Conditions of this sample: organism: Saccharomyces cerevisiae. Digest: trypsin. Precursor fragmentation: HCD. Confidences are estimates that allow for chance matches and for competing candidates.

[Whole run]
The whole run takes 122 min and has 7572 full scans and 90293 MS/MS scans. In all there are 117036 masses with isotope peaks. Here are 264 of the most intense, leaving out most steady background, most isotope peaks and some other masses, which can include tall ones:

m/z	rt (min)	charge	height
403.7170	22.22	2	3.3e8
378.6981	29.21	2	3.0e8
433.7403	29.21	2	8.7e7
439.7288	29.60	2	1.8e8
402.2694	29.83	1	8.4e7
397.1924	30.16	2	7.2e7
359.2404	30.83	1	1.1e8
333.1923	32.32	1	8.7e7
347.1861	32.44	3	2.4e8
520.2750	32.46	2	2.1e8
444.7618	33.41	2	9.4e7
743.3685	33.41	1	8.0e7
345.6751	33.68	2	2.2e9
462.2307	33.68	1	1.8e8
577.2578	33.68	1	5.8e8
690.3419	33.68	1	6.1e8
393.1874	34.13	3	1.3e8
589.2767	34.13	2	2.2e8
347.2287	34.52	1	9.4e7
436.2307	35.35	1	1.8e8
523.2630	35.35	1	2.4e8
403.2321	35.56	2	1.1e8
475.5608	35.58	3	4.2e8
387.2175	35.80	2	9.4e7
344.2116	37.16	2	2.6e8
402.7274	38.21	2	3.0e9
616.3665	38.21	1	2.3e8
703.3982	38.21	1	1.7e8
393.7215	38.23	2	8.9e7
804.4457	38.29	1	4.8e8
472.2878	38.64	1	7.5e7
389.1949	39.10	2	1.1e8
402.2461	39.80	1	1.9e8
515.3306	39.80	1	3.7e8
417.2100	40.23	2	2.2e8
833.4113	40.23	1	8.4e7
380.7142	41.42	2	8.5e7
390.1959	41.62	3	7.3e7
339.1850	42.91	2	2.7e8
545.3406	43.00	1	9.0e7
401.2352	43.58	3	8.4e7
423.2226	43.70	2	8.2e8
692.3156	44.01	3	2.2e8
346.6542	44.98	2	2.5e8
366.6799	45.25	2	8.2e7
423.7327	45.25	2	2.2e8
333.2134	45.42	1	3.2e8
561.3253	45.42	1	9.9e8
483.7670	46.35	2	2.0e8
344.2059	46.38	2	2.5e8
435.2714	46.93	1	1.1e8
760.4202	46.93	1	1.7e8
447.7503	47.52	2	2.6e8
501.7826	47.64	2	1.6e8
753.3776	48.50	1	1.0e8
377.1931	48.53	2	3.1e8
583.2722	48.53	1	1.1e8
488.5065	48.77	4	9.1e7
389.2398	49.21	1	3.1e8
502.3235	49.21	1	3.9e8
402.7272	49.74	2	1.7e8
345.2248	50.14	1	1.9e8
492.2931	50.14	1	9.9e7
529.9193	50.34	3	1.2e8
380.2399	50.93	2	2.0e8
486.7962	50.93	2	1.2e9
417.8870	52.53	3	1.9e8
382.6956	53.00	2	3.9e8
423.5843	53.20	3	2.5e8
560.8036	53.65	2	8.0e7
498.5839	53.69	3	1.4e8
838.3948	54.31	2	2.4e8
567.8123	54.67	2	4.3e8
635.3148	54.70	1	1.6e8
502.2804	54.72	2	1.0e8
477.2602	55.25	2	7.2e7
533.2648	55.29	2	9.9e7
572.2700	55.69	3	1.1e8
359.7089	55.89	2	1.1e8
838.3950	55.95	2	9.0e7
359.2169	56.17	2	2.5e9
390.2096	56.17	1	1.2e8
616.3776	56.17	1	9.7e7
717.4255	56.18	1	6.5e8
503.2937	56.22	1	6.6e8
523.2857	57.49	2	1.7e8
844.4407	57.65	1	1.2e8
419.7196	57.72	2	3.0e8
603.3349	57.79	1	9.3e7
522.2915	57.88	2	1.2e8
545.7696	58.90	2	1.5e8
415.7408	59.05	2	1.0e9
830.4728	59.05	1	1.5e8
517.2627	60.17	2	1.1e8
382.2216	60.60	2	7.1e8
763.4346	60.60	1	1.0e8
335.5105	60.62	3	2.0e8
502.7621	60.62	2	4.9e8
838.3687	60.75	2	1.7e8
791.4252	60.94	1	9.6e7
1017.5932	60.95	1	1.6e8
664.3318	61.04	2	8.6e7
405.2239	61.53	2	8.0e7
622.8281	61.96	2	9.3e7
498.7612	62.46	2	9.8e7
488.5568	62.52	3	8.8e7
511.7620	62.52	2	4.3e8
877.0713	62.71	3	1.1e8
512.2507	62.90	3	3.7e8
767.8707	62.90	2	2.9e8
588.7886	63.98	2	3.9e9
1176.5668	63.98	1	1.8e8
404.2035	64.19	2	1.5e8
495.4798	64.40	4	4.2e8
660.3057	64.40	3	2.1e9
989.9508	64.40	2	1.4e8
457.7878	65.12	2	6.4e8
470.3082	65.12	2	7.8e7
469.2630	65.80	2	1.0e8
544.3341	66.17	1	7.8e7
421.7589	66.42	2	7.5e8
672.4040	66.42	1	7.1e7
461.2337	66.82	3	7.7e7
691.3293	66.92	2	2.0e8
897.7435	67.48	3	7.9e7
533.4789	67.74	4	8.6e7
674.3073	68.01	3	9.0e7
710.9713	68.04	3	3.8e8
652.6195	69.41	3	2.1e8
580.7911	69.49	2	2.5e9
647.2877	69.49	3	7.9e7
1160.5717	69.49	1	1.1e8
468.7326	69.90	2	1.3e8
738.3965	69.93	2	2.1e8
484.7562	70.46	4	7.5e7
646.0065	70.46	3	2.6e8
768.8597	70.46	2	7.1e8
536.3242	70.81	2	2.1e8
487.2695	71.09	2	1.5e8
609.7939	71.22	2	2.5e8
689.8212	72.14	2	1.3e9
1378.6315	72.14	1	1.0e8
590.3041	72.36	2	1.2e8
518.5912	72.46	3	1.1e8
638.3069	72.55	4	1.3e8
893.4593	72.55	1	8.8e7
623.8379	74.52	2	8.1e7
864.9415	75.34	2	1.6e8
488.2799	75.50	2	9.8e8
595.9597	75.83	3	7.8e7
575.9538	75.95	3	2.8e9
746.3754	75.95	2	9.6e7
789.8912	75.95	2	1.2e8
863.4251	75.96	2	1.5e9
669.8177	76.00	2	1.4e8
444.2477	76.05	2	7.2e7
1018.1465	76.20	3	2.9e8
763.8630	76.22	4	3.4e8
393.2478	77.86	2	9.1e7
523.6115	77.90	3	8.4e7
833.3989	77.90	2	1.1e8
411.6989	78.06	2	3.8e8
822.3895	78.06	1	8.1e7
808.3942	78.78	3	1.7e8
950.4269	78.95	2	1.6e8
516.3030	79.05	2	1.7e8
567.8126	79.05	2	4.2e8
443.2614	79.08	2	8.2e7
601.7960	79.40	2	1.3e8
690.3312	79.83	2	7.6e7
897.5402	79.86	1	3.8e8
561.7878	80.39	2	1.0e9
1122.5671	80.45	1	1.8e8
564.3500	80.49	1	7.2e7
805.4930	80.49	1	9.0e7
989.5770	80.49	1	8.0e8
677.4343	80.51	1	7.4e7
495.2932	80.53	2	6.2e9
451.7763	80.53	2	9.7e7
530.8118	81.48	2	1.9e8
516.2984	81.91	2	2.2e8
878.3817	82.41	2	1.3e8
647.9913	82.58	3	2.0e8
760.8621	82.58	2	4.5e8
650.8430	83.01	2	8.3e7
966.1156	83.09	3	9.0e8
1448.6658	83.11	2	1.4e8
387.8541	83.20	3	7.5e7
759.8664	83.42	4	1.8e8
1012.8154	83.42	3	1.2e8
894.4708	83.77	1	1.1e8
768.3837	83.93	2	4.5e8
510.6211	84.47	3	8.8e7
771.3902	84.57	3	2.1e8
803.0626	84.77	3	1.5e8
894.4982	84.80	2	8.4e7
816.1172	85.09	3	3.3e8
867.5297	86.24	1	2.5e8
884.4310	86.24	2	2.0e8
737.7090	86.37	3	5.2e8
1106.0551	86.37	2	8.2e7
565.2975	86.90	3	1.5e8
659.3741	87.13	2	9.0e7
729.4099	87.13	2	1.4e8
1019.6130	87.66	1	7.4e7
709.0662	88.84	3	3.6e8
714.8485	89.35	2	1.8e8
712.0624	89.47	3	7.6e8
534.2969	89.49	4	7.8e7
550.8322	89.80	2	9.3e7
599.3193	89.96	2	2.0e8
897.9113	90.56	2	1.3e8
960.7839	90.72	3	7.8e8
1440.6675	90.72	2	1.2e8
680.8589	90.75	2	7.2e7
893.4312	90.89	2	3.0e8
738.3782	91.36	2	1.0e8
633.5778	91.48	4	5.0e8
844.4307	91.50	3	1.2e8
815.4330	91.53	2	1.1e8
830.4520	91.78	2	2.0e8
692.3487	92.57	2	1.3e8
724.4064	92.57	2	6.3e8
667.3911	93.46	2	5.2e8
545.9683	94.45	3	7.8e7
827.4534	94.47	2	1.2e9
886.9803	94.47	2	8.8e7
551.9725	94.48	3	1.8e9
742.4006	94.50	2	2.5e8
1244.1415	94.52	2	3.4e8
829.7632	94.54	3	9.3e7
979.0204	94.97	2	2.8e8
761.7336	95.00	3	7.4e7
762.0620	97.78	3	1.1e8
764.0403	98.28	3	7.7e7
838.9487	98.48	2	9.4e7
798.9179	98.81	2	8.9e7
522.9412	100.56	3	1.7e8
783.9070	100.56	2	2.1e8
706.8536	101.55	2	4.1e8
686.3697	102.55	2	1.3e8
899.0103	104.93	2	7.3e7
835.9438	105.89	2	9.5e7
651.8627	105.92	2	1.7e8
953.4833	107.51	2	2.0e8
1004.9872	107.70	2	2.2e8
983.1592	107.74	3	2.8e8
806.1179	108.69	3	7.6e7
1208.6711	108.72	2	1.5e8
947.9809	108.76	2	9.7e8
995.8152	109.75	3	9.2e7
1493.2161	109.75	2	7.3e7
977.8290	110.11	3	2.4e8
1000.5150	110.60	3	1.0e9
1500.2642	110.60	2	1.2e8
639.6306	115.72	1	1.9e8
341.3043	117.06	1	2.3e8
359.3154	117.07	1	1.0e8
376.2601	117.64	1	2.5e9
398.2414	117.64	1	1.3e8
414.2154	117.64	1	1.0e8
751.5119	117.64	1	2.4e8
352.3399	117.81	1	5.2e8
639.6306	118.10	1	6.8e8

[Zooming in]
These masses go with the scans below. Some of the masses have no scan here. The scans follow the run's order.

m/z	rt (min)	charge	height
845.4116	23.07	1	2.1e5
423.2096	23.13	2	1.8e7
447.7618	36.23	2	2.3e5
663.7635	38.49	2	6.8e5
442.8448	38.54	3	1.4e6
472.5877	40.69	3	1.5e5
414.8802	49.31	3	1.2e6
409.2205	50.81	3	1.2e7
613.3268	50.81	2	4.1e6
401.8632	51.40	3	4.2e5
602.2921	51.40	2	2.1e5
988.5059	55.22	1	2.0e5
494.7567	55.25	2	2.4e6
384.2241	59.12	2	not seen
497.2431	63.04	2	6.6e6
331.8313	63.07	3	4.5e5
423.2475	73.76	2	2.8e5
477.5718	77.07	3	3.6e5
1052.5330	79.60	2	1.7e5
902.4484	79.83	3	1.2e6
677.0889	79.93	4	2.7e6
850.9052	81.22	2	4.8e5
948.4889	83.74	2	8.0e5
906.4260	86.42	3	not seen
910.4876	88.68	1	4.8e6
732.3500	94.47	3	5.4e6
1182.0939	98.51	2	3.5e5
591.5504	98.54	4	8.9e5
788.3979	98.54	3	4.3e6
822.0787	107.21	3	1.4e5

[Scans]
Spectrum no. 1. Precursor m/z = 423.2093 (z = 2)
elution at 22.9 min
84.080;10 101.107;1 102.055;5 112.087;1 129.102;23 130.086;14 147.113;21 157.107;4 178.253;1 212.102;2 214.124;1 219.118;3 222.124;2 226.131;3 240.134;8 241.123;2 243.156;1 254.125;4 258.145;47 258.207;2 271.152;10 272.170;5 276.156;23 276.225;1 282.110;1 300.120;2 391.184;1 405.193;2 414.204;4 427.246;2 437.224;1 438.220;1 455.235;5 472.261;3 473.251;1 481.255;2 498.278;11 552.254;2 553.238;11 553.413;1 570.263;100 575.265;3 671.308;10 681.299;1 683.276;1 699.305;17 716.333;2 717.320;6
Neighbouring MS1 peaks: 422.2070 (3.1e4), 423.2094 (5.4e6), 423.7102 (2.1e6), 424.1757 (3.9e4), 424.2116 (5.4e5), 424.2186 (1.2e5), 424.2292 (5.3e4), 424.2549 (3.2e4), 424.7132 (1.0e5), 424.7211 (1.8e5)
Likeliest peptide: RNPSDEK
Confidence: 95%
Other candidates: none
Annotated peaks:
84.080;10 [imm K-NH3] 101.107;1 [imm K] 102.055;5 [imm E] 112.087;1 [imm R-NH3] 129.102;23 [y1-H2O+] 130.086;14 [y1-NH3+] 147.113;21 [y1+] 157.107;4 [none] 178.253;1 [none] 212.102;2 [int(NP)] 214.124;1 [none] 219.118;3 [b4-H2O++] 222.124;2 [none] 226.131;3 [none] 240.134;8 [none] 241.123;2 [none] 243.156;1 [a2+] 254.125;4 [b2-NH3+] 258.145;47 [y2-H2O+] 258.207;2 [none] 271.152;10 [b2+] 272.170;5 [none] 276.156;23 [y2+] 276.225;1 [none] 282.110;1 [int(PSD-H2O)] 300.120;2 [int(PSD)] 391.184;1 [y3+] 405.193;2 [none] 414.204;4 [precursor-H2O++] 427.246;2 [none] 437.224;1 [b4-H2O+] 438.220;1 [none] 455.235;5 [b4+] 472.261;3 [none] 473.251;1 [none] 481.255;2 [none] 498.278;11 [none] 552.254;2 [b5-H2O+] 553.238;11 [b5-NH3+] 553.413;1 [none] 570.263;100 [b5+] 575.265;3 [y5+] 671.308;10 [a6+] 681.299;1 [b6-H2O+] 683.276;1 [none] 699.305;17 [b6+] 716.333;2 [none] 717.320;6 [none]

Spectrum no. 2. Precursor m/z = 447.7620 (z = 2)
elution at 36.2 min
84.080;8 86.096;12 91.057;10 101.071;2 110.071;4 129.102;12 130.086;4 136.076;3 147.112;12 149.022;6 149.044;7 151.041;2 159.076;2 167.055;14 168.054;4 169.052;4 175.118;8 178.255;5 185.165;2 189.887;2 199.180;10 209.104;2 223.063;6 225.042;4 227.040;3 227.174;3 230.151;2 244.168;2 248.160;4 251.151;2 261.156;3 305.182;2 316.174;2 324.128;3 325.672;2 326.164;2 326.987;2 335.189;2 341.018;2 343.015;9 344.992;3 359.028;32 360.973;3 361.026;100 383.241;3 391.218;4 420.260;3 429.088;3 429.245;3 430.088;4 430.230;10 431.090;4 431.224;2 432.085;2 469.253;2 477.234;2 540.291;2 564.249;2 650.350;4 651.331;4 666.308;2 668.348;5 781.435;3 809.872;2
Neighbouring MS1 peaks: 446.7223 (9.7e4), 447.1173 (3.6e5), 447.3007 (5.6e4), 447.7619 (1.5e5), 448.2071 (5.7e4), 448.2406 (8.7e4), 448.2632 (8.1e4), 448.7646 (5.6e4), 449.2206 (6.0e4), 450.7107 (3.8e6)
Likeliest peptide: LLQAHANK
Confidence: 99%
Other candidates: none
Annotated peaks:
84.080;8 [imm K-NH3] 86.096;12 [imm L/I] 91.057;10 [none] 101.071;2 [imm Q] 110.071;4 [imm H] 129.102;12 [y1-H2O+] 130.086;4 [y1-NH3+] 136.076;3 [none] 147.112;12 [y1+] 149.022;6 [none] 149.044;7 [none] 151.041;2 [none] 159.076;2 [none] 167.055;14 [none] 168.054;4 [none] 169.052;4 [none] 175.118;8 [none] 178.255;5 [none] 185.165;2 [none] 189.887;2 [none] 199.180;10 [a2+] 209.104;2 [none] 223.063;6 [none] 225.042;4 [none] 227.040;3 [none] 227.174;3 [b2+] 230.151;2 [none] 244.168;2 [none] 248.160;4 [none] 251.151;2 [none] 261.156;3 [y2+] 305.182;2 [none] 316.174;2 [none] 324.128;3 [none] 325.672;2 [none] 326.164;2 [y6-NH3++] 326.987;2 [none] 335.189;2 [none] 341.018;2 [none] 343.015;9 [none] 344.992;3 [none] 359.028;32 [none] 360.973;3 [none] 361.026;100 [none] 383.241;3 [none] 391.218;4 [y7++] 420.260;3 [none] 429.088;3 [none] 429.245;3 [none] 430.088;4 [none] 430.230;10 [none] 431.090;4 [none] 431.224;2 [none] 432.085;2 [none] 469.253;2 [y4+] 477.234;2 [none] 540.291;2 [y5+] 564.249;2 [none] 650.350;4 [none] 651.331;4 [y6-NH3+] 666.308;2 [none] 668.348;5 [y6+] 781.435;3 [y7+] 809.872;2 [none]

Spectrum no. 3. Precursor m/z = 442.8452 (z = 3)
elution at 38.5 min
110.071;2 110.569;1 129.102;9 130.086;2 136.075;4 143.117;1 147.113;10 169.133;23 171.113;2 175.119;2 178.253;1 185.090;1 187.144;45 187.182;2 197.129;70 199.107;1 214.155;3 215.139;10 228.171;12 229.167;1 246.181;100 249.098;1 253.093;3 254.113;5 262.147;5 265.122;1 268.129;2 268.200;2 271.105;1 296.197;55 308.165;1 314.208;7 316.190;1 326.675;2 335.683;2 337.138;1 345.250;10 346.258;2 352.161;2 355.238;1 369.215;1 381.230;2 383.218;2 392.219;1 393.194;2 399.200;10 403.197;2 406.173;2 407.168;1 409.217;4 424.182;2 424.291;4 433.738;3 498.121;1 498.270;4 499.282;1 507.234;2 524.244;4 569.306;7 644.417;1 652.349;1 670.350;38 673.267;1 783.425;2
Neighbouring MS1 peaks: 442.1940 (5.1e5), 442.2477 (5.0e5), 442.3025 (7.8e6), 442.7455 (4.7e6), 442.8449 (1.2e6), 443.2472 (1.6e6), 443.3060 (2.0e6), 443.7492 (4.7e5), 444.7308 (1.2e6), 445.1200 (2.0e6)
Likeliest peptide: YEHQDM[Oxidation]NMSR
Confidence: 90%
Other candidates: none
Annotated peaks:
110.071;2 [imm H] 110.569;1 [none] 129.102;9 [none] 130.086;2 [none] 136.075;4 [imm Y] 143.117;1 [none] 147.113;10 [none] 169.133;23 [none] 171.113;2 [none] 175.119;2 [y1+] 178.253;1 [none] 185.090;1 [none] 187.144;45 [none] 187.182;2 [none] 197.129;70 [none] 199.107;1 [none] 214.155;3 [none] 215.139;10 [none] 228.171;12 [none] 229.167;1 [none] 246.181;100 [none] 249.098;1 [none] 253.093;3 [none] 254.113;5 [none] 262.147;5 [y2+] 265.122;1 [a2+] 268.129;2 [none] 268.200;2 [none] 271.105;1 [b4-NH3++] 296.197;55 [none] 308.165;1 [none] 314.208;7 [none] 316.190;1 [none] 326.675;2 [none] 335.683;2 [none] 337.138;1 [b5++] 345.250;10 [none] 346.258;2 [none] 352.161;2 [none] 355.238;1 [none] 369.215;1 [none] 381.230;2 [none] 383.218;2 [none] 392.219;1 [none] 393.194;2 [y3+] 399.200;10 [none] 403.197;2 [none] 406.173;2 [none] 407.168;1 [none] 409.217;4 [none] 424.182;2 [none] 424.291;4 [none] 433.738;3 [none] 498.121;1 [none] 498.270;4 [none] 499.282;1 [none] 507.234;2 [y4+] 524.244;4 [none] 569.306;7 [none] 644.417;1 [none] 652.349;1 [none] 670.350;38 [none] 673.267;1 [b5+] 783.425;2 [none]
Probable second peptide in the scan: TLTAVHDK (2+), giving y1+ 147.113, b2+ 215.139, b3+ 316.190, y3+ 399.200, y4+ 498.270, y5+ 569.306, y6+ 670.350

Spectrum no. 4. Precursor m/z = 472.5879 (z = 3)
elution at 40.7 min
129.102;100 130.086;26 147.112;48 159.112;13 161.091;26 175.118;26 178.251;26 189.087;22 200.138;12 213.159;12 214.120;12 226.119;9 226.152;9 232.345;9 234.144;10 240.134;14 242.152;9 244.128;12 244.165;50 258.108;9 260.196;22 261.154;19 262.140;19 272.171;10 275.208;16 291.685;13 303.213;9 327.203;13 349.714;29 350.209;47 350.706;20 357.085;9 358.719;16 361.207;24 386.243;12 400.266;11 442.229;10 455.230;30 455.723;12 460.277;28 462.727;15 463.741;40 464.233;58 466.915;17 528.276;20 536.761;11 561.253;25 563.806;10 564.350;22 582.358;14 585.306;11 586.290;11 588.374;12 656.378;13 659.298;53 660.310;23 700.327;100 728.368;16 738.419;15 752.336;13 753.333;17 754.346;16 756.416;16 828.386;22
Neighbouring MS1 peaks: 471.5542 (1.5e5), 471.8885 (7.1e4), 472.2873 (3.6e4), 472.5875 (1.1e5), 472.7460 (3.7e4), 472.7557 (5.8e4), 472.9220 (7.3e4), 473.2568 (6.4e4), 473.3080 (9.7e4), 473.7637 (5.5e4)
Likeliest peptide: AERVEDQKVVDK
Confidence: 99%
Other candidates: none
Annotated peaks:
129.102;100 [y1-H2O+] 130.086;26 [y1-NH3+] 147.112;48 [y1+] 159.112;13 [none] 161.091;26 [none] 175.118;26 [none] 178.251;26 [none] 189.087;22 [none] 200.138;12 [none] 213.159;12 [none] 214.120;12 [none] 226.119;9 [none] 226.152;9 [none] 232.345;9 [none] 234.144;10 [none] 240.134;14 [none] 242.152;9 [none] 244.128;12 [y2-H2O+] 244.165;50 [none] 258.108;9 [none] 260.196;22 [none] 261.154;19 [none] 262.140;19 [y2+] 272.171;10 [none] 275.208;16 [none] 291.685;13 [none] 303.213;9 [none] 327.203;13 [none] 349.714;29 [y6-H2O++] 350.209;47 [y6-NH3++] 350.706;20 [none] 357.085;9 [none] 358.719;16 [y6++] 361.207;24 [y3+] 386.243;12 [none] 400.266;11 [none] 442.229;10 [none] 455.230;30 [none] 455.723;12 [none] 460.277;28 [y4+] 462.727;15 [none] 463.741;40 [none] 464.233;58 [none] 466.915;17 [precursor-NH3+++] 528.276;20 [b9++] 536.761;11 [none] 561.253;25 [none] 563.806;10 [none] 564.350;22 [none] 582.358;14 [none] 585.306;11 [b5+] 586.290;11 [none] 588.374;12 [y5+] 656.378;13 [none] 659.298;53 [none] 660.310;23 [none] 700.327;100 [b6+] 728.368;16 [none] 738.419;15 [none] 752.336;13 [none] 753.333;17 [none] 754.346;16 [none] 756.416;16 [none] 828.386;22 [b7+]

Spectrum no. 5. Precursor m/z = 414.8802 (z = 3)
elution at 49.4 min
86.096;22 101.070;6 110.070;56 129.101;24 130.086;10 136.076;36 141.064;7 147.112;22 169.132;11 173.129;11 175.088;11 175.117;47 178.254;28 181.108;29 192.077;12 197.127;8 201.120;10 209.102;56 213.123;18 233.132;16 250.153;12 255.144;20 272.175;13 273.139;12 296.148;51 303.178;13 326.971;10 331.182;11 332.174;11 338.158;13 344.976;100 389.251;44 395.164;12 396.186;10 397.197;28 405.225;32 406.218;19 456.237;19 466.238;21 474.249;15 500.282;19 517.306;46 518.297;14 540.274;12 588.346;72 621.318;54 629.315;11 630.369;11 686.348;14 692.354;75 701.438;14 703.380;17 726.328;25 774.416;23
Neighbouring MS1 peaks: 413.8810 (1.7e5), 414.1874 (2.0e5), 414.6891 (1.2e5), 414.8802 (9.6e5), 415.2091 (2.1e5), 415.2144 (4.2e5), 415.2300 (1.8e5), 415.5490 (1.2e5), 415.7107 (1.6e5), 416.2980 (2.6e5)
Likeliest peptide: M[Oxidation]LAHAN[Deamidated]AQTIR
Confidence: 99%
Other candidates: none
Annotated peaks:
86.096;22 [imm L/I] 101.070;6 [imm Q] 110.070;56 [imm H] 129.101;24 [none] 130.086;10 [none] 136.076;36 [none] 141.064;7 [none] 147.112;22 [none] 169.132;11 [none] 173.129;11 [none] 175.088;11 [none] 175.117;47 [y1+] 178.254;28 [none] 181.108;29 [none] 192.077;12 [none] 197.127;8 [b2-CH4SO+] 201.120;10 [none] 209.102;56 [none] 213.123;18 [none] 233.132;16 [a2+] 250.153;12 [y4-H2O++] 255.144;20 [none] 272.175;13 [none] 273.139;12 [none] 296.148;51 [none] 303.178;13 [none] 326.971;10 [none] 331.182;11 [none] 332.174;11 [none] 338.158;13 [none] 344.976;100 [none] 389.251;44 [y3+] 395.164;12 [int(AHAN[Deamidated])] 396.186;10 [none] 397.197;28 [none] 405.225;32 [b4-CH4SO+] 406.218;19 [none] 456.237;19 [y8++] 466.238;21 [none] 474.249;15 [none] 500.282;19 [y4-NH3+] 517.306;46 [y4+] 518.297;14 [none] 540.274;12 [none] 588.346;72 [y5+] 621.318;54 [none] 629.315;11 [none] 630.369;11 [none] 686.348;14 [y6-NH3+] 692.354;75 [none] 701.438;14 [none] 703.380;17 [y6+] 726.328;25 [b7+] 774.416;23 [y7+]

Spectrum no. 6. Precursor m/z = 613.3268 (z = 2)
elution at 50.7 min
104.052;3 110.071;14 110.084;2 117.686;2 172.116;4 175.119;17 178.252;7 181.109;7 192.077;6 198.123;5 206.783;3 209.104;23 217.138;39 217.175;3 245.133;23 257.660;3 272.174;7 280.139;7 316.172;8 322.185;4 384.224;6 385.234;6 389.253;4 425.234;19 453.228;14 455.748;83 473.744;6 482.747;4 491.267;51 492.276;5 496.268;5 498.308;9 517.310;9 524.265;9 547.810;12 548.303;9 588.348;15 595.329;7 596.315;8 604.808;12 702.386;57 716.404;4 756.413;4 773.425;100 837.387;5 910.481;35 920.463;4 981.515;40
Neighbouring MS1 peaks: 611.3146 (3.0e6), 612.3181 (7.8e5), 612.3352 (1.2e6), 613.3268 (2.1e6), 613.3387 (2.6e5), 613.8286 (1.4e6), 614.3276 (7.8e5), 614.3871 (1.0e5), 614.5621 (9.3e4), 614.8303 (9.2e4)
Against scan 5, this peptide measures about 16.98 Da lighter. Recurring here: scan 5's y1+, y3+, y4+ and y5+.
Likeliest peptide: MLAHANAQTIR
Confidence: 99%
Other candidates: none
Annotated peaks:
104.052;3 [imm M] 110.071;14 [imm H] 110.084;2 [none] 117.686;2 [none] 172.116;4 [none] 175.119;17 [y1+] 178.252;7 [none] 181.109;7 [int(AH-CO)] 192.077;6 [none] 198.123;5 [none] 206.783;3 [none] 209.104;23 [int(AH)] 217.138;39 [a2+] 217.175;3 [none] 245.133;23 [b2+] 257.660;3 [none] 272.174;7 [none] 280.139;7 [int(AHA)] 316.172;8 [b3+] 322.185;4 [int(LAH)] 384.224;6 [none] 385.234;6 [none] 389.253;4 [y3+] 425.234;19 [a4+] 453.228;14 [b4+] 455.748;83 [y8++] 473.744;6 [none] 482.747;4 [y9-NH3++] 491.267;51 [y9++] 492.276;5 [none] 496.268;5 [a5+] 498.308;9 [none] 517.310;9 [y4+] 524.265;9 [b5+] 547.810;12 [y10++] 548.303;9 [none] 588.348;15 [y5+] 595.329;7 [none] 596.315;8 [none] 604.808;12 [precursor-NH3++] 702.386;57 [y6+] 716.404;4 [none] 756.413;4 [y7-NH3+] 773.425;100 [y7+] 837.387;5 [b8+] 910.481;35 [y8+] 920.463;4 [none] 981.515;40 [y9+]

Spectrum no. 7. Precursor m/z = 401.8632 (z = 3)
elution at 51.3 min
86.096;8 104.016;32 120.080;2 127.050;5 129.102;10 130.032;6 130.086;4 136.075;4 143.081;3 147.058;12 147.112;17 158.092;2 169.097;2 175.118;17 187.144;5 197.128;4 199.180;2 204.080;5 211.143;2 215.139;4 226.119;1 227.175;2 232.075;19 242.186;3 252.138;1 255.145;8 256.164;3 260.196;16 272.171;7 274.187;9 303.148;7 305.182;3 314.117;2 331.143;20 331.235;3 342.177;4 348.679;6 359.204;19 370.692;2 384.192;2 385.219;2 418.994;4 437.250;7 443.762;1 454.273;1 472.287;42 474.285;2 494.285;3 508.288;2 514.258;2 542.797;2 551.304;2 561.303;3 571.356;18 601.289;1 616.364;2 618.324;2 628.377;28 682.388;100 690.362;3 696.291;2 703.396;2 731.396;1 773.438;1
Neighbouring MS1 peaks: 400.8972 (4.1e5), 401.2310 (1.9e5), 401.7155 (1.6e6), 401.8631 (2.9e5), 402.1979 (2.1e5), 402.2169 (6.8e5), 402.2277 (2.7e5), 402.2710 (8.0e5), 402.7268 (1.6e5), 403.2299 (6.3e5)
Likeliest peptide: TLHDDNAYVR
Confidence: 90%
Other candidates: none
Annotated peaks:
86.096;8 [imm L/I] 104.016;32 [none] 120.080;2 [none] 127.050;5 [none] 129.102;10 [none] 130.032;6 [none] 130.086;4 [none] 136.075;4 [imm Y] 143.081;3 [none] 147.058;12 [none] 147.112;17 [none] 158.092;2 [y1-NH3+] 169.097;2 [none] 175.118;17 [y1+] 187.144;5 [a2+] 197.128;4 [b2-H2O+] 199.180;2 [none] 204.080;5 [none] 211.143;2 [none] 215.139;4 [b2+] 226.119;1 [none] 227.175;2 [none] 232.075;19 [none] 242.186;3 [none] 252.138;1 [none] 255.145;8 [none] 256.164;3 [none] 260.196;16 [none] 272.171;7 [none] 274.187;9 [y2+] 303.148;7 [none] 305.182;3 [none] 314.117;2 [none] 331.143;20 [none] 331.235;3 [none] 342.177;4 [none] 348.679;6 [none] 359.204;19 [none] 370.692;2 [none] 384.192;2 [none] 385.219;2 [none] 418.994;4 [none] 437.250;7 [y3+] 443.762;1 [none] 454.273;1 [none] 472.287;42 [none] 474.285;2 [none] 494.285;3 [none] 508.288;2 [y4+] 514.258;2 [none] 542.797;2 [none] 551.304;2 [none] 561.303;3 [none] 571.356;18 [none] 601.289;1 [none] 616.364;2 [none] 618.324;2 [none] 628.377;28 [none] 682.388;100 [none] 690.362;3 [none] 696.291;2 [b6+] 703.396;2 [none] 731.396;1 [none] 773.438;1 [none]

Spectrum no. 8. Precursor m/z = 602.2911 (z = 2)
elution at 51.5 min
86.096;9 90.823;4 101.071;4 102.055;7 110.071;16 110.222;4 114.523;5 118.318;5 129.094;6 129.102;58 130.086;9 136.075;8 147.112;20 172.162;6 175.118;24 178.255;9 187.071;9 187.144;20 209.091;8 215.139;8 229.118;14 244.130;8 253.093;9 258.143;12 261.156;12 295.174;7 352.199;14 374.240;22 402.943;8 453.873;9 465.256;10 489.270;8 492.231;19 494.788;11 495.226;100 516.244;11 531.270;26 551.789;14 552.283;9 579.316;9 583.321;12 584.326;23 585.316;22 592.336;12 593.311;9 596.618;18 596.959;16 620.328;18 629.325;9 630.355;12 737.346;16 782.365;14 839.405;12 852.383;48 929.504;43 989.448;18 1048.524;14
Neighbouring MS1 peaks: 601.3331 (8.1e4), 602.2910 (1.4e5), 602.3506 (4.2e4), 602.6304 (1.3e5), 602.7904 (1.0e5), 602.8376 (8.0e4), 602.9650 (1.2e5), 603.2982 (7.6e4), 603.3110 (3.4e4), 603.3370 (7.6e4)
Likeliest peptide: TLHDDNAYVR
Confidence: 65%
Other candidates: none
Annotated peaks:
86.096;9 [imm L/I] 90.823;4 [none] 101.071;4 [none] 102.055;7 [none] 110.071;16 [imm H] 110.222;4 [none] 114.523;5 [none] 118.318;5 [none] 129.094;6 [none] 129.102;58 [none] 130.086;9 [none] 136.075;8 [imm Y] 147.112;20 [none] 172.162;6 [none] 175.118;24 [y1+] 178.255;9 [none] 187.071;9 [none] 187.144;20 [a2+] 209.091;8 [none] 215.139;8 [b2+] 229.118;14 [none] 244.130;8 [none] 253.093;9 [none] 258.143;12 [none] 261.156;12 [none] 295.174;7 [none] 352.199;14 [b3+] 374.240;22 [none] 402.943;8 [none] 453.873;9 [none] 465.256;10 [none] 489.270;8 [none] 492.231;19 [none] 494.788;11 [none] 495.226;100 [y8++] 516.244;11 [none] 531.270;26 [none] 551.789;14 [none] 552.283;9 [none] 579.316;9 [none] 583.321;12 [none] 584.326;23 [none] 585.316;22 [none] 592.336;12 [none] 593.311;9 [none] 596.618;18 [none] 596.959;16 [none] 620.328;18 [none] 629.325;9 [none] 630.355;12 [none] 737.346;16 [y6+] 782.365;14 [none] 839.405;12 [none] 852.383;48 [y7+] 929.504;43 [none] 989.448;18 [y8+] 1048.524;14 [none]

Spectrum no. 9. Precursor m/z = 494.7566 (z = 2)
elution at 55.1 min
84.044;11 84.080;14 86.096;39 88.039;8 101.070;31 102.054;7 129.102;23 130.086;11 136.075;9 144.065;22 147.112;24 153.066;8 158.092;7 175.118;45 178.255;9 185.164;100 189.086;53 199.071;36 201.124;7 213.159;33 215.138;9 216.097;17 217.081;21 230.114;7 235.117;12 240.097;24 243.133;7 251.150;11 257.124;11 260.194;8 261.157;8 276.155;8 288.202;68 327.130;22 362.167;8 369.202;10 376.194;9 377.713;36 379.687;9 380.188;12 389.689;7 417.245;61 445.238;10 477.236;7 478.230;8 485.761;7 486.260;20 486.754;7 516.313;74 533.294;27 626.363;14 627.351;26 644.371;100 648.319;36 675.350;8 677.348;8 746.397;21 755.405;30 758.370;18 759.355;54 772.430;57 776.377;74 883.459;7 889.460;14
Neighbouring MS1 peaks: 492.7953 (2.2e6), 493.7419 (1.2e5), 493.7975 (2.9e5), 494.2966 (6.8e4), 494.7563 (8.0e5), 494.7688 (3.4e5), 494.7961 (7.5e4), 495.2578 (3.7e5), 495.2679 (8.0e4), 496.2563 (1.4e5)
Likeliest peptide: DTQQVELR
Confidence: 99%
Other candidates: none
Annotated peaks:
84.044;11 [imm E-H2O] 84.080;14 [none] 86.096;39 [imm L/I] 88.039;8 [a1+] 101.070;31 [imm Q] 102.054;7 [imm E] 129.102;23 [none] 130.086;11 [none] 136.075;9 [none] 144.065;22 [none] 147.112;24 [none] 153.066;8 [none] 158.092;7 [y1-NH3+] 175.118;45 [y1+] 178.255;9 [none] 185.164;100 [none] 189.086;53 [a2+] 199.071;36 [b2-H2O+] 201.124;7 [none] 213.159;33 [none] 215.138;9 [int(EL-CO)] 216.097;17 [none] 217.081;21 [b2+] 230.114;7 [int(TQ)] 235.117;12 [none] 240.097;24 [none] 243.133;7 [int(EL)] 251.150;11 [none] 257.124;11 [int(QQ)] 260.194;8 [none] 261.157;8 [none] 276.155;8 [none] 288.202;68 [y2+] 327.130;22 [b3-H2O+] 362.167;8 [none] 369.202;10 [none] 376.194;9 [none] 377.713;36 [y6-H2O++] 379.687;9 [none] 380.188;12 [none] 389.689;7 [none] 417.245;61 [y3+] 445.238;10 [none] 477.236;7 [none] 478.230;8 [none] 485.761;7 [none] 486.260;20 [none] 486.754;7 [none] 516.313;74 [y4+] 533.294;27 [none] 626.363;14 [y5-H2O+] 627.351;26 [y5-NH3+] 644.371;100 [y5+] 648.319;36 [none] 675.350;8 [none] 677.348;8 [none] 746.397;21 [none] 755.405;30 [y6-NH3+] 758.370;18 [none] 759.355;54 [none] 772.430;57 [y6+] 776.377;74 [none] 883.459;7 [none] 889.460;14 [none]
Probable second peptide in the scan: VLQDSGLEK (2+), giving y1+ 147.112, b2+ 213.159, y2+ 276.155, y5+ 533.294, y6+ 648.319, y7+ 776.377, y8+ 889.460

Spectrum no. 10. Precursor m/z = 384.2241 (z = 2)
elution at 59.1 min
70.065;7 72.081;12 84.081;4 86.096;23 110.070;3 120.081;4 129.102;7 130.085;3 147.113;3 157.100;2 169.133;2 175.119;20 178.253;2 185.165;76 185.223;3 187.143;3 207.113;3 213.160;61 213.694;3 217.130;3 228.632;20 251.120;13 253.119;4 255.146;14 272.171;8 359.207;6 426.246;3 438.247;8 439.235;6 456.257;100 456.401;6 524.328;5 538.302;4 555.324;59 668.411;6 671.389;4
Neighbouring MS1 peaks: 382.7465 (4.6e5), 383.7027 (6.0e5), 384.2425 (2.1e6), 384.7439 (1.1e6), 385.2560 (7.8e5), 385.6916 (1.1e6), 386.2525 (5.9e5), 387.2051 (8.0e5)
Likeliest peptide: no reliable match

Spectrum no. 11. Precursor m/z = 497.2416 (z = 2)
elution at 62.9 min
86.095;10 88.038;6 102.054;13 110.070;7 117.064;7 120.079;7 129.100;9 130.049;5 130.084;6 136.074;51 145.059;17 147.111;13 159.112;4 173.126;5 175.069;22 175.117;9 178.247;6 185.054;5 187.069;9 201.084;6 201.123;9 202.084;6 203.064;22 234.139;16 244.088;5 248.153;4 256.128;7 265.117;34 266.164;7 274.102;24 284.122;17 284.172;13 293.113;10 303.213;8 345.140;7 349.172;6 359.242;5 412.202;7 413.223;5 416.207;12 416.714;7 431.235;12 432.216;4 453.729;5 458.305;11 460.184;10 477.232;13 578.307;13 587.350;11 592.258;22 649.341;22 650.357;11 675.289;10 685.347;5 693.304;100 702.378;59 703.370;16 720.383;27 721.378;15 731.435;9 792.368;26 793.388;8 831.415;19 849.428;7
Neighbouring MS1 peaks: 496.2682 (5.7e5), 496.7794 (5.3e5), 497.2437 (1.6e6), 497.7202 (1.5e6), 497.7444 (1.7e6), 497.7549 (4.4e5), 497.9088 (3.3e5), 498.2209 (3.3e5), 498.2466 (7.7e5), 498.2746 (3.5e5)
Likeliest peptide: SGEAAFFHK
Confidence: 99%
Other candidates: none
Annotated peaks:
86.095;10 [none] 88.038;6 [none] 102.054;13 [imm E] 110.070;7 [imm H] 117.064;7 [a2+] 120.079;7 [imm F] 129.100;9 [y1-H2O+] 130.049;5 [none] 130.084;6 [y1-NH3+] 136.074;51 [none] 145.059;17 [b2+] 147.111;13 [y1+] 159.112;4 [none] 173.126;5 [none] 175.069;22 [none] 175.117;9 [none] 178.247;6 [none] 185.054;5 [none] 187.069;9 [none] 201.084;6 [none] 201.123;9 [none] 202.084;6 [none] 203.064;22 [none] 234.139;16 [none] 244.088;5 [none] 248.153;4 [none] 256.128;7 [none] 265.117;34 [none] 266.164;7 [none] 274.102;24 [b3+] 284.122;17 [none] 284.172;13 [y2+] 293.113;10 [none] 303.213;8 [none] 345.140;7 [b4+] 349.172;6 [none] 359.242;5 [none] 412.202;7 [none] 413.223;5 [none] 416.207;12 [y7-H2O++] 416.714;7 [none] 431.235;12 [y3+] 432.216;4 [none] 453.729;5 [y8++] 458.305;11 [none] 460.184;10 [none] 477.232;13 [none] 578.307;13 [y4+] 587.350;11 [none] 592.258;22 [none] 649.341;22 [y5+] 650.357;11 [none] 675.289;10 [none] 685.347;5 [none] 693.304;100 [none] 702.378;59 [none] 703.370;16 [y6-NH3+] 720.383;27 [y6+] 721.378;15 [none] 731.435;9 [none] 792.368;26 [none] 793.388;8 [none] 831.415;19 [y7-H2O+] 849.428;7 [y7+]

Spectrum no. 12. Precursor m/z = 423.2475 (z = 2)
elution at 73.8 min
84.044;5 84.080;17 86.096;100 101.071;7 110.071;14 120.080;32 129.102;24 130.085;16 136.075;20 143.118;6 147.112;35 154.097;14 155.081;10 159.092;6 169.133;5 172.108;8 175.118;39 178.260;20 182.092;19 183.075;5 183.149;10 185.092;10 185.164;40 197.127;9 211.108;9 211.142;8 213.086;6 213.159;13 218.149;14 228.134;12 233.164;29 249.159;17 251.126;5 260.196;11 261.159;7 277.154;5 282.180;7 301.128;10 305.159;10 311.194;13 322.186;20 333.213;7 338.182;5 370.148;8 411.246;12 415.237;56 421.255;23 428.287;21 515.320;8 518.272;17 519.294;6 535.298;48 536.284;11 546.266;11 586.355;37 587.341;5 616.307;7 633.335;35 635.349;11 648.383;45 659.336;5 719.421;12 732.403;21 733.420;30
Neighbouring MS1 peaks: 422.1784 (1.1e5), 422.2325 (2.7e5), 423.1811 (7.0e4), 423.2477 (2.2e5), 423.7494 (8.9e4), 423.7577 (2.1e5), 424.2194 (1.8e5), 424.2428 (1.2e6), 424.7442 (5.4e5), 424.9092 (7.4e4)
Likeliest peptide: LVNWSVK
Confidence: 85%
Other candidates: none
Annotated peaks:
84.044;5 [none] 84.080;17 [imm K-NH3] 86.096;100 [imm L/I] 101.071;7 [none] 110.071;14 [none] 120.080;32 [none] 129.102;24 [y1-H2O+] 130.085;16 [y1-NH3+] 136.075;20 [none] 143.118;6 [none] 147.112;35 [y1+] 154.097;14 [none] 155.081;10 [none] 159.092;6 [imm W] 169.133;5 [none] 172.108;8 [none] 175.118;39 [none] 178.260;20 [none] 182.092;19 [none] 183.075;5 [none] 183.149;10 [none] 185.092;10 [none] 185.164;40 [a2+] 197.127;9 [none] 211.108;9 [none] 211.142;8 [none] 213.086;6 [none] 213.159;13 [b2+] 218.149;14 [none] 228.134;12 [none] 233.164;29 [none] 249.159;17 [none] 251.126;5 [none] 260.196;11 [none] 261.159;7 [none] 277.154;5 [none] 282.180;7 [none] 301.128;10 [none] 305.159;10 [none] 311.194;13 [none] 322.186;20 [none] 333.213;7 [y3+] 338.182;5 [none] 370.148;8 [none] 411.246;12 [none] 415.237;56 [none] 421.255;23 [none] 428.287;21 [none] 515.320;8 [none] 518.272;17 [none] 519.294;6 [y4+] 535.298;48 [none] 536.284;11 [none] 546.266;11 [none] 586.355;37 [none] 587.341;5 [none] 616.307;7 [y5-NH3+] 633.335;35 [y5+] 635.349;11 [none] 648.383;45 [none] 659.336;5 [none] 719.421;12 [none] 732.403;21 [y6+] 733.420;30 [none]
Probable second peptide in the scan: QALNVFR (2+), giving y1+ 175.118, y2+ 322.186, y3+ 421.255, y4+ 535.298, y5+ 648.383, y6+ 719.421

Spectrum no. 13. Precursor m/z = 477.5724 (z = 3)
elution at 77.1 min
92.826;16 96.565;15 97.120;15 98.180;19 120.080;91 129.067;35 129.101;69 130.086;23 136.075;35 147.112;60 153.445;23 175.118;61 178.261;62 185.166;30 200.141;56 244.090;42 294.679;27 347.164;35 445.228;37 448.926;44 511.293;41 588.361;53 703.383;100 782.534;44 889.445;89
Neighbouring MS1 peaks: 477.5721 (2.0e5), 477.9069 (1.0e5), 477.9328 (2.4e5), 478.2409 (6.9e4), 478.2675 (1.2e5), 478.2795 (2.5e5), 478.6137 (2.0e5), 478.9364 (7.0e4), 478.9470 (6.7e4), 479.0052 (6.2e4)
Likeliest peptide: AGDANIWDLKGDR
Confidence: 99%
Other candidates: none
Annotated peaks:
92.826;16 [none] 96.565;15 [none] 97.120;15 [none] 98.180;19 [none] 120.080;91 [none] 129.067;35 [b2+] 129.101;69 [none] 130.086;23 [none] 136.075;35 [none] 147.112;60 [none] 153.445;23 [none] 175.118;61 [y1+] 178.261;62 [none] 185.166;30 [none] 200.141;56 [none] 244.090;42 [b3+] 294.679;27 [y5++] 347.164;35 [y3+] 445.228;37 [y7++] 448.926;44 [none] 511.293;41 [none] 588.361;53 [none] 703.383;100 [y6+] 782.534;44 [none] 889.445;89 [y7+]

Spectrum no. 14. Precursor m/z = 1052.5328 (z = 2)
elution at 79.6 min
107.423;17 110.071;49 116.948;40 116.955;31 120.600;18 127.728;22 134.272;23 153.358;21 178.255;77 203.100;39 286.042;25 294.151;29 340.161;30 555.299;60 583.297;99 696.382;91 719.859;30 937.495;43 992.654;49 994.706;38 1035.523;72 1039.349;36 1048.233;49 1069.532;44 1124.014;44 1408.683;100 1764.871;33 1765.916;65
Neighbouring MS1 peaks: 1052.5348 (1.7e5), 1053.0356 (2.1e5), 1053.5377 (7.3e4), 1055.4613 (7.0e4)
Likeliest peptide: FAVQHISGDGGLANAAAIAHPS
Confidence: 60%
Other candidates: none
Annotated peaks:
107.423;17 [none] 110.071;49 [imm H] 116.948;40 [none] 116.955;31 [none] 120.600;18 [none] 127.728;22 [none] 134.272;23 [none] 153.358;21 [none] 178.255;77 [none] 203.100;39 [y2+] 286.042;25 [none] 294.151;29 [none] 340.161;30 [y3+] 555.299;60 [a5+] 583.297;99 [b5+] 696.382;91 [b6+] 719.859;30 [b15++] 937.495;43 [none] 992.654;49 [none] 994.706;38 [none] 1035.523;72 [none] 1039.349;36 [none] 1048.233;49 [none] 1069.532;44 [none] 1124.014;44 [none] 1408.683;100 [y16+] 1764.871;33 [b19+] 1765.916;65 [none]

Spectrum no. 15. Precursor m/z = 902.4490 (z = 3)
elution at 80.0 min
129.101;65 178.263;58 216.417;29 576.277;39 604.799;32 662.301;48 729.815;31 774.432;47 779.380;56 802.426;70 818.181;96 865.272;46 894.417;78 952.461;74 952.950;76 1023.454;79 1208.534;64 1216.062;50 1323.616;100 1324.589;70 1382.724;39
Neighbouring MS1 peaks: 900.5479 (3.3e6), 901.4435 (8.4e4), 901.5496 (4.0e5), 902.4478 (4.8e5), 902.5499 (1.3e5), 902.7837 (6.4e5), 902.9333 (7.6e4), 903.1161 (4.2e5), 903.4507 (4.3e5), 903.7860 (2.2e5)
Likeliest peptide: FKELFHPEQLIN[Deamidated]GKEDAANNYAR
Confidence: 90%
Other candidates: none
Annotated peaks:
129.101;65 [none] 178.263;58 [none] 216.417;29 [none] 576.277;39 [y10++] 604.799;32 [none] 662.301;48 [y12++] 729.815;31 [none] 774.432;47 [a6+] 779.380;56 [y7+] 802.426;70 [b6+] 818.181;96 [none] 865.272;46 [none] 894.417;78 [y8+] 952.461;74 [y17++] 952.950;76 [none] 1023.454;79 [y9+] 1208.534;64 [none] 1216.062;50 [none] 1323.616;100 [none] 1324.589;70 [none] 1382.724;39 [none]

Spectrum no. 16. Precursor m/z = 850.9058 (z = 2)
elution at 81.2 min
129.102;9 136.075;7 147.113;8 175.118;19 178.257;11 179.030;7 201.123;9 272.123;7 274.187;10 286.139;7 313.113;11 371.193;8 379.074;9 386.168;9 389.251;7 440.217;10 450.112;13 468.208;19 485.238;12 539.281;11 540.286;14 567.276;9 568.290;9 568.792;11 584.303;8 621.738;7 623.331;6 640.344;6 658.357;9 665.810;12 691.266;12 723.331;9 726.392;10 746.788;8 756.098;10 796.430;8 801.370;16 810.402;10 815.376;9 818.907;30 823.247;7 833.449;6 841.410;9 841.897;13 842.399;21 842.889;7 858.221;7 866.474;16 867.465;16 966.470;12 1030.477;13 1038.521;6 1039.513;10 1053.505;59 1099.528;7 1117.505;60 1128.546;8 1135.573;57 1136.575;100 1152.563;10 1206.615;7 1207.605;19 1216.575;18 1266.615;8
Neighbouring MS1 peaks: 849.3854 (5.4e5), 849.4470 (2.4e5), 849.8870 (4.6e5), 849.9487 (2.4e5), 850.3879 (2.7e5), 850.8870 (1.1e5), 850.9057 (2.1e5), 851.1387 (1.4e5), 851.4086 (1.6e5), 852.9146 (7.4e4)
Likeliest peptide: VGVDNVSSQQM[Oxidation]HEVR
Confidence: 99%
Other candidates: none
Annotated peaks:
129.102;9 [a2+] 136.075;7 [none] 147.113;8 [none] 175.118;19 [y1+] 178.257;11 [none] 179.030;7 [none] 201.123;9 [none] 272.123;7 [int(GVD)] 274.187;10 [y2+] 286.139;7 [none] 313.113;11 [none] 371.193;8 [b4+] 379.074;9 [none] 386.168;9 [int(GVDN)] 389.251;7 [none] 440.217;10 [none] 450.112;13 [none] 468.208;19 [b5-NH3+] 485.238;12 [b5+] 539.281;11 [none] 540.286;14 [y4+] 567.276;9 [b6-NH3+] 568.290;9 [none] 568.792;11 [none] 584.303;8 [b6+] 621.738;7 [none] 623.331;6 [none] 640.344;6 [none] 658.357;9 [none] 665.810;12 [y11++] 691.266;12 [none] 723.331;9 [y12++] 726.392;10 [none] 746.788;8 [none] 756.098;10 [none] 796.430;8 [none] 801.370;16 [y14++] 810.402;10 [none] 815.376;9 [y6+] 818.907;30 [precursor-CH4SO++] 823.247;7 [none] 833.449;6 [none] 841.410;9 [none] 841.897;13 [precursor-H2O++] 842.399;21 [precursor-NH3++] 842.889;7 [none] 858.221;7 [none] 866.474;16 [none] 867.465;16 [none] 966.470;12 [y8-CH4SO+] 1030.477;13 [y8+] 1038.521;6 [none] 1039.513;10 [none] 1053.505;59 [y9-CH4SO+] 1099.528;7 [none] 1117.505;60 [y9+] 1128.546;8 [none] 1135.573;57 [none] 1136.575;100 [none] 1152.563;10 [none] 1206.615;7 [none] 1207.605;19 [none] 1216.575;18 [y10+] 1266.615;8 [y11-CH4SO+]

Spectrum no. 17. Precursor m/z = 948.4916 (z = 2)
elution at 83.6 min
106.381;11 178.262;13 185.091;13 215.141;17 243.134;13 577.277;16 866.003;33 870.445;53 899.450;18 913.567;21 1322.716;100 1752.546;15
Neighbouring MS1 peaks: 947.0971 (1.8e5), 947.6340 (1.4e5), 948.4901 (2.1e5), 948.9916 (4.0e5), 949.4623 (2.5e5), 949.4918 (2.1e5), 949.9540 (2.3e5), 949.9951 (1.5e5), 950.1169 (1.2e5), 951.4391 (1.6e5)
Likeliest peptide: ELETTPELLPNHEVFK
Confidence: 60%
Other candidates: none
Annotated peaks:
106.381;11 [none] 178.262;13 [none] 185.091;13 [none] 215.141;17 [a2+] 243.134;13 [b2+] 577.277;16 [int(PNHEV)] 866.003;33 [none] 870.445;53 [y7+] 899.450;18 [none] 913.567;21 [none] 1322.716;100 [y11+] 1752.546;15 [none]

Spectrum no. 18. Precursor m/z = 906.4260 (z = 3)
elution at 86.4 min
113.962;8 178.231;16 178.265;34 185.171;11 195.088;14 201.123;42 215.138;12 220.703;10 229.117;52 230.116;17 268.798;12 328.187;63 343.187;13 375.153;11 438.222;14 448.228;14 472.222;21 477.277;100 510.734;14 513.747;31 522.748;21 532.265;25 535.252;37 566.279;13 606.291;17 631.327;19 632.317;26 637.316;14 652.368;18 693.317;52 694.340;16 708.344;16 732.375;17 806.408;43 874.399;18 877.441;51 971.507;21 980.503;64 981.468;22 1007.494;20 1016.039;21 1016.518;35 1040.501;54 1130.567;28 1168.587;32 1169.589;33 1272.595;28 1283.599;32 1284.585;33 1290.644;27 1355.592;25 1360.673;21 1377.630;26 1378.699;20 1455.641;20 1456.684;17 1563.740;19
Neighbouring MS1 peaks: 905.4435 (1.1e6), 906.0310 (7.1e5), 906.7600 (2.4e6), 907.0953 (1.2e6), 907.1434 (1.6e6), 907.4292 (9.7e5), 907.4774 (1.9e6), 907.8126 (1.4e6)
Likeliest peptide: GHSHIVQDC[+71.0371]TLTADGAYALSASWDK
Confidence: 90%
Other candidates: none
Annotated peaks:
113.962;8 [none] 178.231;16 [none] 178.265;34 [none] 185.171;11 [none] 195.088;14 [b2+] 201.123;42 [none] 215.138;12 [none] 220.703;10 [none] 229.117;52 [none] 230.116;17 [none] 268.798;12 [none] 328.187;63 [none] 343.187;13 [none] 375.153;11 [none] 438.222;14 [none] 448.228;14 [none] 472.222;21 [none] 477.277;100 [none] 510.734;14 [none] 513.747;31 [none] 522.748;21 [none] 532.265;25 [b5+] 535.252;37 [y4+] 566.279;13 [none] 606.291;17 [y5+] 631.327;19 [b6+] 632.317;26 [none] 637.316;14 [none] 652.368;18 [none] 693.317;52 [y6+] 694.340;16 [none] 708.344;16 [none] 732.375;17 [none] 806.408;43 [y7+] 874.399;18 [b8+] 877.441;51 [y8+] 971.507;21 [none] 980.503;64 [none] 981.468;22 [none] 1007.494;20 [none] 1016.039;21 [none] 1016.518;35 [none] 1040.501;54 [y9+] 1130.567;28 [none] 1168.587;32 [y11+] 1169.589;33 [y11+ M+1] 1272.595;28 [none] 1283.599;32 [y12+] 1284.585;33 [none] 1290.644;27 [none] 1355.592;25 [none] 1360.673;21 [none] 1377.630;26 [none] 1378.699;20 [none] 1455.641;20 [none] 1456.684;17 [none] 1563.740;19 [none]

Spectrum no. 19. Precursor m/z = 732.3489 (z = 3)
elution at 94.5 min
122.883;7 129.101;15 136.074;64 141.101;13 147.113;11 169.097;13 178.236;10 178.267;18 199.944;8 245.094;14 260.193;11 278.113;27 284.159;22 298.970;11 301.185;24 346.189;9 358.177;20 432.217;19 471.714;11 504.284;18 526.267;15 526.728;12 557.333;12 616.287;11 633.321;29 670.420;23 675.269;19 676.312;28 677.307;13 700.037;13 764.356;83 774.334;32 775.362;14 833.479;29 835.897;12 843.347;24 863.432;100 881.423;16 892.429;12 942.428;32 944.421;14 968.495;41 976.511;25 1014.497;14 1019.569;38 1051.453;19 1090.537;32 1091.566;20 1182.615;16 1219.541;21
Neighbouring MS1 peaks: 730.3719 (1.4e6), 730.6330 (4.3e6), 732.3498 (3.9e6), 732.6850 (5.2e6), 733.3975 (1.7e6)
Likeliest peptide: no reliable match

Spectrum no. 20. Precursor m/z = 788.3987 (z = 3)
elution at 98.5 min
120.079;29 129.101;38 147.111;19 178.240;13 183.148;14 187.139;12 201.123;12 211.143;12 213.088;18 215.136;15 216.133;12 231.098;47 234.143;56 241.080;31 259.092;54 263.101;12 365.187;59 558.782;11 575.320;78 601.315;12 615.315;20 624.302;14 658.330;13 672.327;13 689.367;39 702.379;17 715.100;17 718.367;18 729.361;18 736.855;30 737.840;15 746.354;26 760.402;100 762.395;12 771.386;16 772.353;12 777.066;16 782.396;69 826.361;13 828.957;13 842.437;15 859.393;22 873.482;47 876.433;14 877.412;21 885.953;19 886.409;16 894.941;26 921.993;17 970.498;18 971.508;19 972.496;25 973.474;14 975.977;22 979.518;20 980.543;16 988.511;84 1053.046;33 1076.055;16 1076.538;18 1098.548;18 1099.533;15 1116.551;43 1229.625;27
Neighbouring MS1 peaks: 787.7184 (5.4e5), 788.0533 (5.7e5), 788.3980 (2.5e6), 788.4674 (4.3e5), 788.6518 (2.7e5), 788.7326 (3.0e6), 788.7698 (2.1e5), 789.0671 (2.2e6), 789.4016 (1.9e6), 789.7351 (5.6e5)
Likeliest peptide: EEFDDKLKELQDIANPIMSK
Confidence: 99%
Other candidates: none
Annotated peaks:
120.079;29 [imm F] 129.101;38 [y1-H2O+] 147.111;19 [y1+] 178.240;13 [none] 183.148;14 [int(PI-CO)] 187.139;12 [none] 201.123;12 [none] 211.143;12 [int(PI)] 213.088;18 [none] 215.136;15 [none] 216.133;12 [y2-H2O+] 231.098;47 [a2+] 234.143;56 [y2+] 241.080;31 [b2-H2O+] 259.092;54 [b2+] 263.101;12 [int(FD)] 365.187;59 [y3+] 558.782;11 [y10++] 575.320;78 [y5+] 601.315;12 [none] 615.315;20 [b10-H2O++] 624.302;14 [b10++] 658.330;13 [none] 672.327;13 [y6-NH3+] 689.367;39 [y6+] 702.379;17 [none] 715.100;17 [none] 718.367;18 [none] 729.361;18 [none] 736.855;30 [b12-H2O++] 737.840;15 [none] 746.354;26 [none] 760.402;100 [y7+] 762.395;12 [none] 771.386;16 [none] 772.353;12 [none] 777.066;16 [none] 782.396;69 [precursor-H2O+++] 826.361;13 [none] 828.957;13 [none] 842.437;15 [none] 859.393;22 [b7-H2O+] 873.482;47 [y8+] 876.433;14 [none] 877.412;21 [none] 885.953;19 [none] 886.409;16 [b15-NH3++] 894.941;26 [b15++] 921.993;17 [y16++] 970.498;18 [y9-H2O+] 971.508;19 [y9-H2O+ M+1] 972.496;25 [none] 973.474;14 [none] 975.977;22 [none] 979.518;20 [y17++] 980.543;16 [none] 988.511;84 [y9+] 1053.046;33 [y18++] 1076.055;16 [none] 1076.538;18 [none] 1098.548;18 [y10-H2O+] 1099.533;15 [y10-NH3+] 1116.551;43 [y10+] 1229.625;27 [b10-H2O+]

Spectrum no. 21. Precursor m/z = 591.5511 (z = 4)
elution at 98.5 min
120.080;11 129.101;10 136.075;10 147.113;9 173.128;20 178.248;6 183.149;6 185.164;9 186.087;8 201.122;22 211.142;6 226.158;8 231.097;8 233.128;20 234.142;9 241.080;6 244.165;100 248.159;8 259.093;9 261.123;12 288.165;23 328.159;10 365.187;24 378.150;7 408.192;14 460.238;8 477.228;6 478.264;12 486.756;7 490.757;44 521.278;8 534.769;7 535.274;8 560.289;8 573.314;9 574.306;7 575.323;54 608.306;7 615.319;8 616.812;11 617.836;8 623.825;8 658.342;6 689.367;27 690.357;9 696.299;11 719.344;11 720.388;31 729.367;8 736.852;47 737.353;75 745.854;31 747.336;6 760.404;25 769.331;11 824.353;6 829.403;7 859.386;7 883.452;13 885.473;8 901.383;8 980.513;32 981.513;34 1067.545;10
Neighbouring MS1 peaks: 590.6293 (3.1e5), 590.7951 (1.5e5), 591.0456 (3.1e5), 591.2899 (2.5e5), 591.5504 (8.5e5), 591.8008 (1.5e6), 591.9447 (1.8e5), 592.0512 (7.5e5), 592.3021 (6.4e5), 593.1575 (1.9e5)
Same neutral mass as scan 20, at another charge and at about the same time. The peaks in common include scan 20's b2+, y1+, y2+, y3+, y5+, y6+ and y7+.
Likeliest peptide: EEFDDKLKELQDIANPIMSK
Confidence: 90%
Other candidates: none
Annotated peaks:
120.080;11 [imm F] 129.101;10 [y1-H2O+] 136.075;10 [none] 147.113;9 [y1+] 173.128;20 [none] 178.248;6 [none] 183.149;6 [none] 185.164;9 [none] 186.087;8 [none] 201.122;22 [none] 211.142;6 [none] 226.158;8 [none] 231.097;8 [a2+] 233.128;20 [none] 234.142;9 [y2+] 241.080;6 [b2-H2O+] 244.165;100 [none] 248.159;8 [none] 259.093;9 [b2+] 261.123;12 [none] 288.165;23 [y5++] 328.159;10 [none] 365.187;24 [y3+] 378.150;7 [none] 408.192;14 [none] 460.238;8 [none] 477.228;6 [none] 478.264;12 [none] 486.756;7 [none] 490.757;44 [none] 521.278;8 [none] 534.769;7 [none] 535.274;8 [none] 560.289;8 [none] 573.314;9 [none] 574.306;7 [none] 575.323;54 [y5+] 608.306;7 [none] 615.319;8 [none] 616.812;11 [none] 617.836;8 [none] 623.825;8 [none] 658.342;6 [none] 689.367;27 [y6+] 690.357;9 [none] 696.299;11 [none] 719.344;11 [none] 720.388;31 [none] 729.367;8 [none] 736.852;47 [b12-H2O++] 737.353;75 [b12-H2O++ M+1] 745.854;31 [b12++] 747.336;6 [none] 760.404;25 [y7+] 769.331;11 [none] 824.353;6 [none] 829.403;7 [b14-NH3++] 859.386;7 [b7-H2O+] 883.452;13 [none] 885.473;8 [none] 901.383;8 [none] 980.513;32 [none] 981.513;34 [none] 1067.545;10 [none]

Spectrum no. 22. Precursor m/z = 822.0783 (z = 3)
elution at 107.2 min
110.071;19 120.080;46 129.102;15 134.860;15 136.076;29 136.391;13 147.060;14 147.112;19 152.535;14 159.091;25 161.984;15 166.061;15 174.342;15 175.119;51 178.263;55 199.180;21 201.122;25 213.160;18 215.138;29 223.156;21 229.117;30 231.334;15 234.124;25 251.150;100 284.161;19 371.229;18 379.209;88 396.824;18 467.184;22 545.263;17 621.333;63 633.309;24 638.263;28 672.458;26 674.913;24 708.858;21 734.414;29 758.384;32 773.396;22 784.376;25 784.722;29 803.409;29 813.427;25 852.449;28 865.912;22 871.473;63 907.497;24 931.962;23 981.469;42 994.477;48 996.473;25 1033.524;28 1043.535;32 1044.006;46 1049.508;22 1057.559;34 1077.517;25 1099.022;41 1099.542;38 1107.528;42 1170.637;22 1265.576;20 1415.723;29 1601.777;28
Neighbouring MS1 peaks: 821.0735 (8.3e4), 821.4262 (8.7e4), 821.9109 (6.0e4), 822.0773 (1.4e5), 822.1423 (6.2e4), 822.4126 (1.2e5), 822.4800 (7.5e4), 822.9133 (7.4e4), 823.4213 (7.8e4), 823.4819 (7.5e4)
Likeliest peptide: LHQVGNDVADC[+71.0371]ALWHILEGFR
Confidence: 90%
Other candidates: none
Annotated peaks:
110.071;19 [imm H] 120.080;46 [imm F] 129.102;15 [none] 134.860;15 [none] 136.076;29 [none] 136.391;13 [none] 147.060;14 [none] 147.112;19 [none] 152.535;14 [none] 159.091;25 [imm W] 161.984;15 [none] 166.061;15 [none] 174.342;15 [none] 175.119;51 [y1+] 178.263;55 [none] 199.180;21 [none] 201.122;25 [none] 213.160;18 [none] 215.138;29 [none] 223.156;21 [a2+] 229.117;30 [none] 231.334;15 [none] 234.124;25 [none] 251.150;100 [b2+] 284.161;19 [none] 371.229;18 [none] 379.209;88 [b3+] 396.824;18 [none] 467.184;22 [none] 545.263;17 [none] 621.333;63 [y5+] 633.309;24 [none] 638.263;28 [none] 672.458;26 [none] 674.913;24 [none] 708.858;21 [none] 734.414;29 [y6+] 758.384;32 [none] 773.396;22 [none] 784.376;25 [y20+++] 784.722;29 [none] 803.409;29 [none] 813.427;25 [none] 852.449;28 [none] 865.912;22 [b15++] 871.473;63 [y7+] 907.497;24 [none] 931.962;23 [none] 981.469;42 [none] 994.477;48 [none] 996.473;25 [none] 1033.524;28 [none] 1043.535;32 [none] 1044.006;46 [none] 1049.508;22 [b10+] 1057.559;34 [y8+] 1077.517;25 [none] 1099.022;41 [y19-NH3++] 1099.542;38 [none] 1107.528;42 [y19++] 1170.637;22 [y9+] 1265.576;20 [none] 1415.723;29 [y11+] 1601.777;28 [y13+]

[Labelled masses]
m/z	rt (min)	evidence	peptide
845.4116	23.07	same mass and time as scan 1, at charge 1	RNPSDEK
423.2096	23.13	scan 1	RNPSDEK
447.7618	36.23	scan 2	LLQAHANK
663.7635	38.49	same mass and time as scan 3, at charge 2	YEHQDM[Oxidation]NMSR
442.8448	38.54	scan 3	YEHQDM[Oxidation]NMSR
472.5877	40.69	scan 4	AERVEDQKVVDK
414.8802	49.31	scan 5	M[Oxidation]LAHAN[Deamidated]AQTIR
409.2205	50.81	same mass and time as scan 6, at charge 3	MLAHANAQTIR
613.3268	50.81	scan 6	MLAHANAQTIR
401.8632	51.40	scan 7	TLHDDNAYVR
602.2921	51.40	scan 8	TLHDDNAYVR (uncertain)
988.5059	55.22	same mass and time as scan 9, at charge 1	DTQQVELR
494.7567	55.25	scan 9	DTQQVELR
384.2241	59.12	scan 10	unknown
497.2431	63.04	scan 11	SGEAAFFHK
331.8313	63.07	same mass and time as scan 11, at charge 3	SGEAAFFHK
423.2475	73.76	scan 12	LVNWSVK
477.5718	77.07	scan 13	AGDANIWDLKGDR
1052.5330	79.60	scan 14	FAVQHISGDGGLANAAAIAHPS (uncertain)
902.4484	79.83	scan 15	FKELFHPEQLIN[Deamidated]GKEDAANNYAR
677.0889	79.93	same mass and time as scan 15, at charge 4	FKELFHPEQLIN[Deamidated]GKEDAANNYAR
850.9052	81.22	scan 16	VGVDNVSSQQM[Oxidation]HEVR
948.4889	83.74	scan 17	ELETTPELLPNHEVFK (uncertain)
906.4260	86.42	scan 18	GHSHIVQDC[+71.0371]TLTADGAYALSASWDK
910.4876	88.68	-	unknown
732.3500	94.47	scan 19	unknown
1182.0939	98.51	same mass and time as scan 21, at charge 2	EEFDDKLKELQDIANPIMSK
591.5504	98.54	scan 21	EEFDDKLKELQDIANPIMSK
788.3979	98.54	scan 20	EEFDDKLKELQDIANPIMSK
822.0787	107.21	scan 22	LHQVGNDVADC[+71.0371]ALWHILEGFR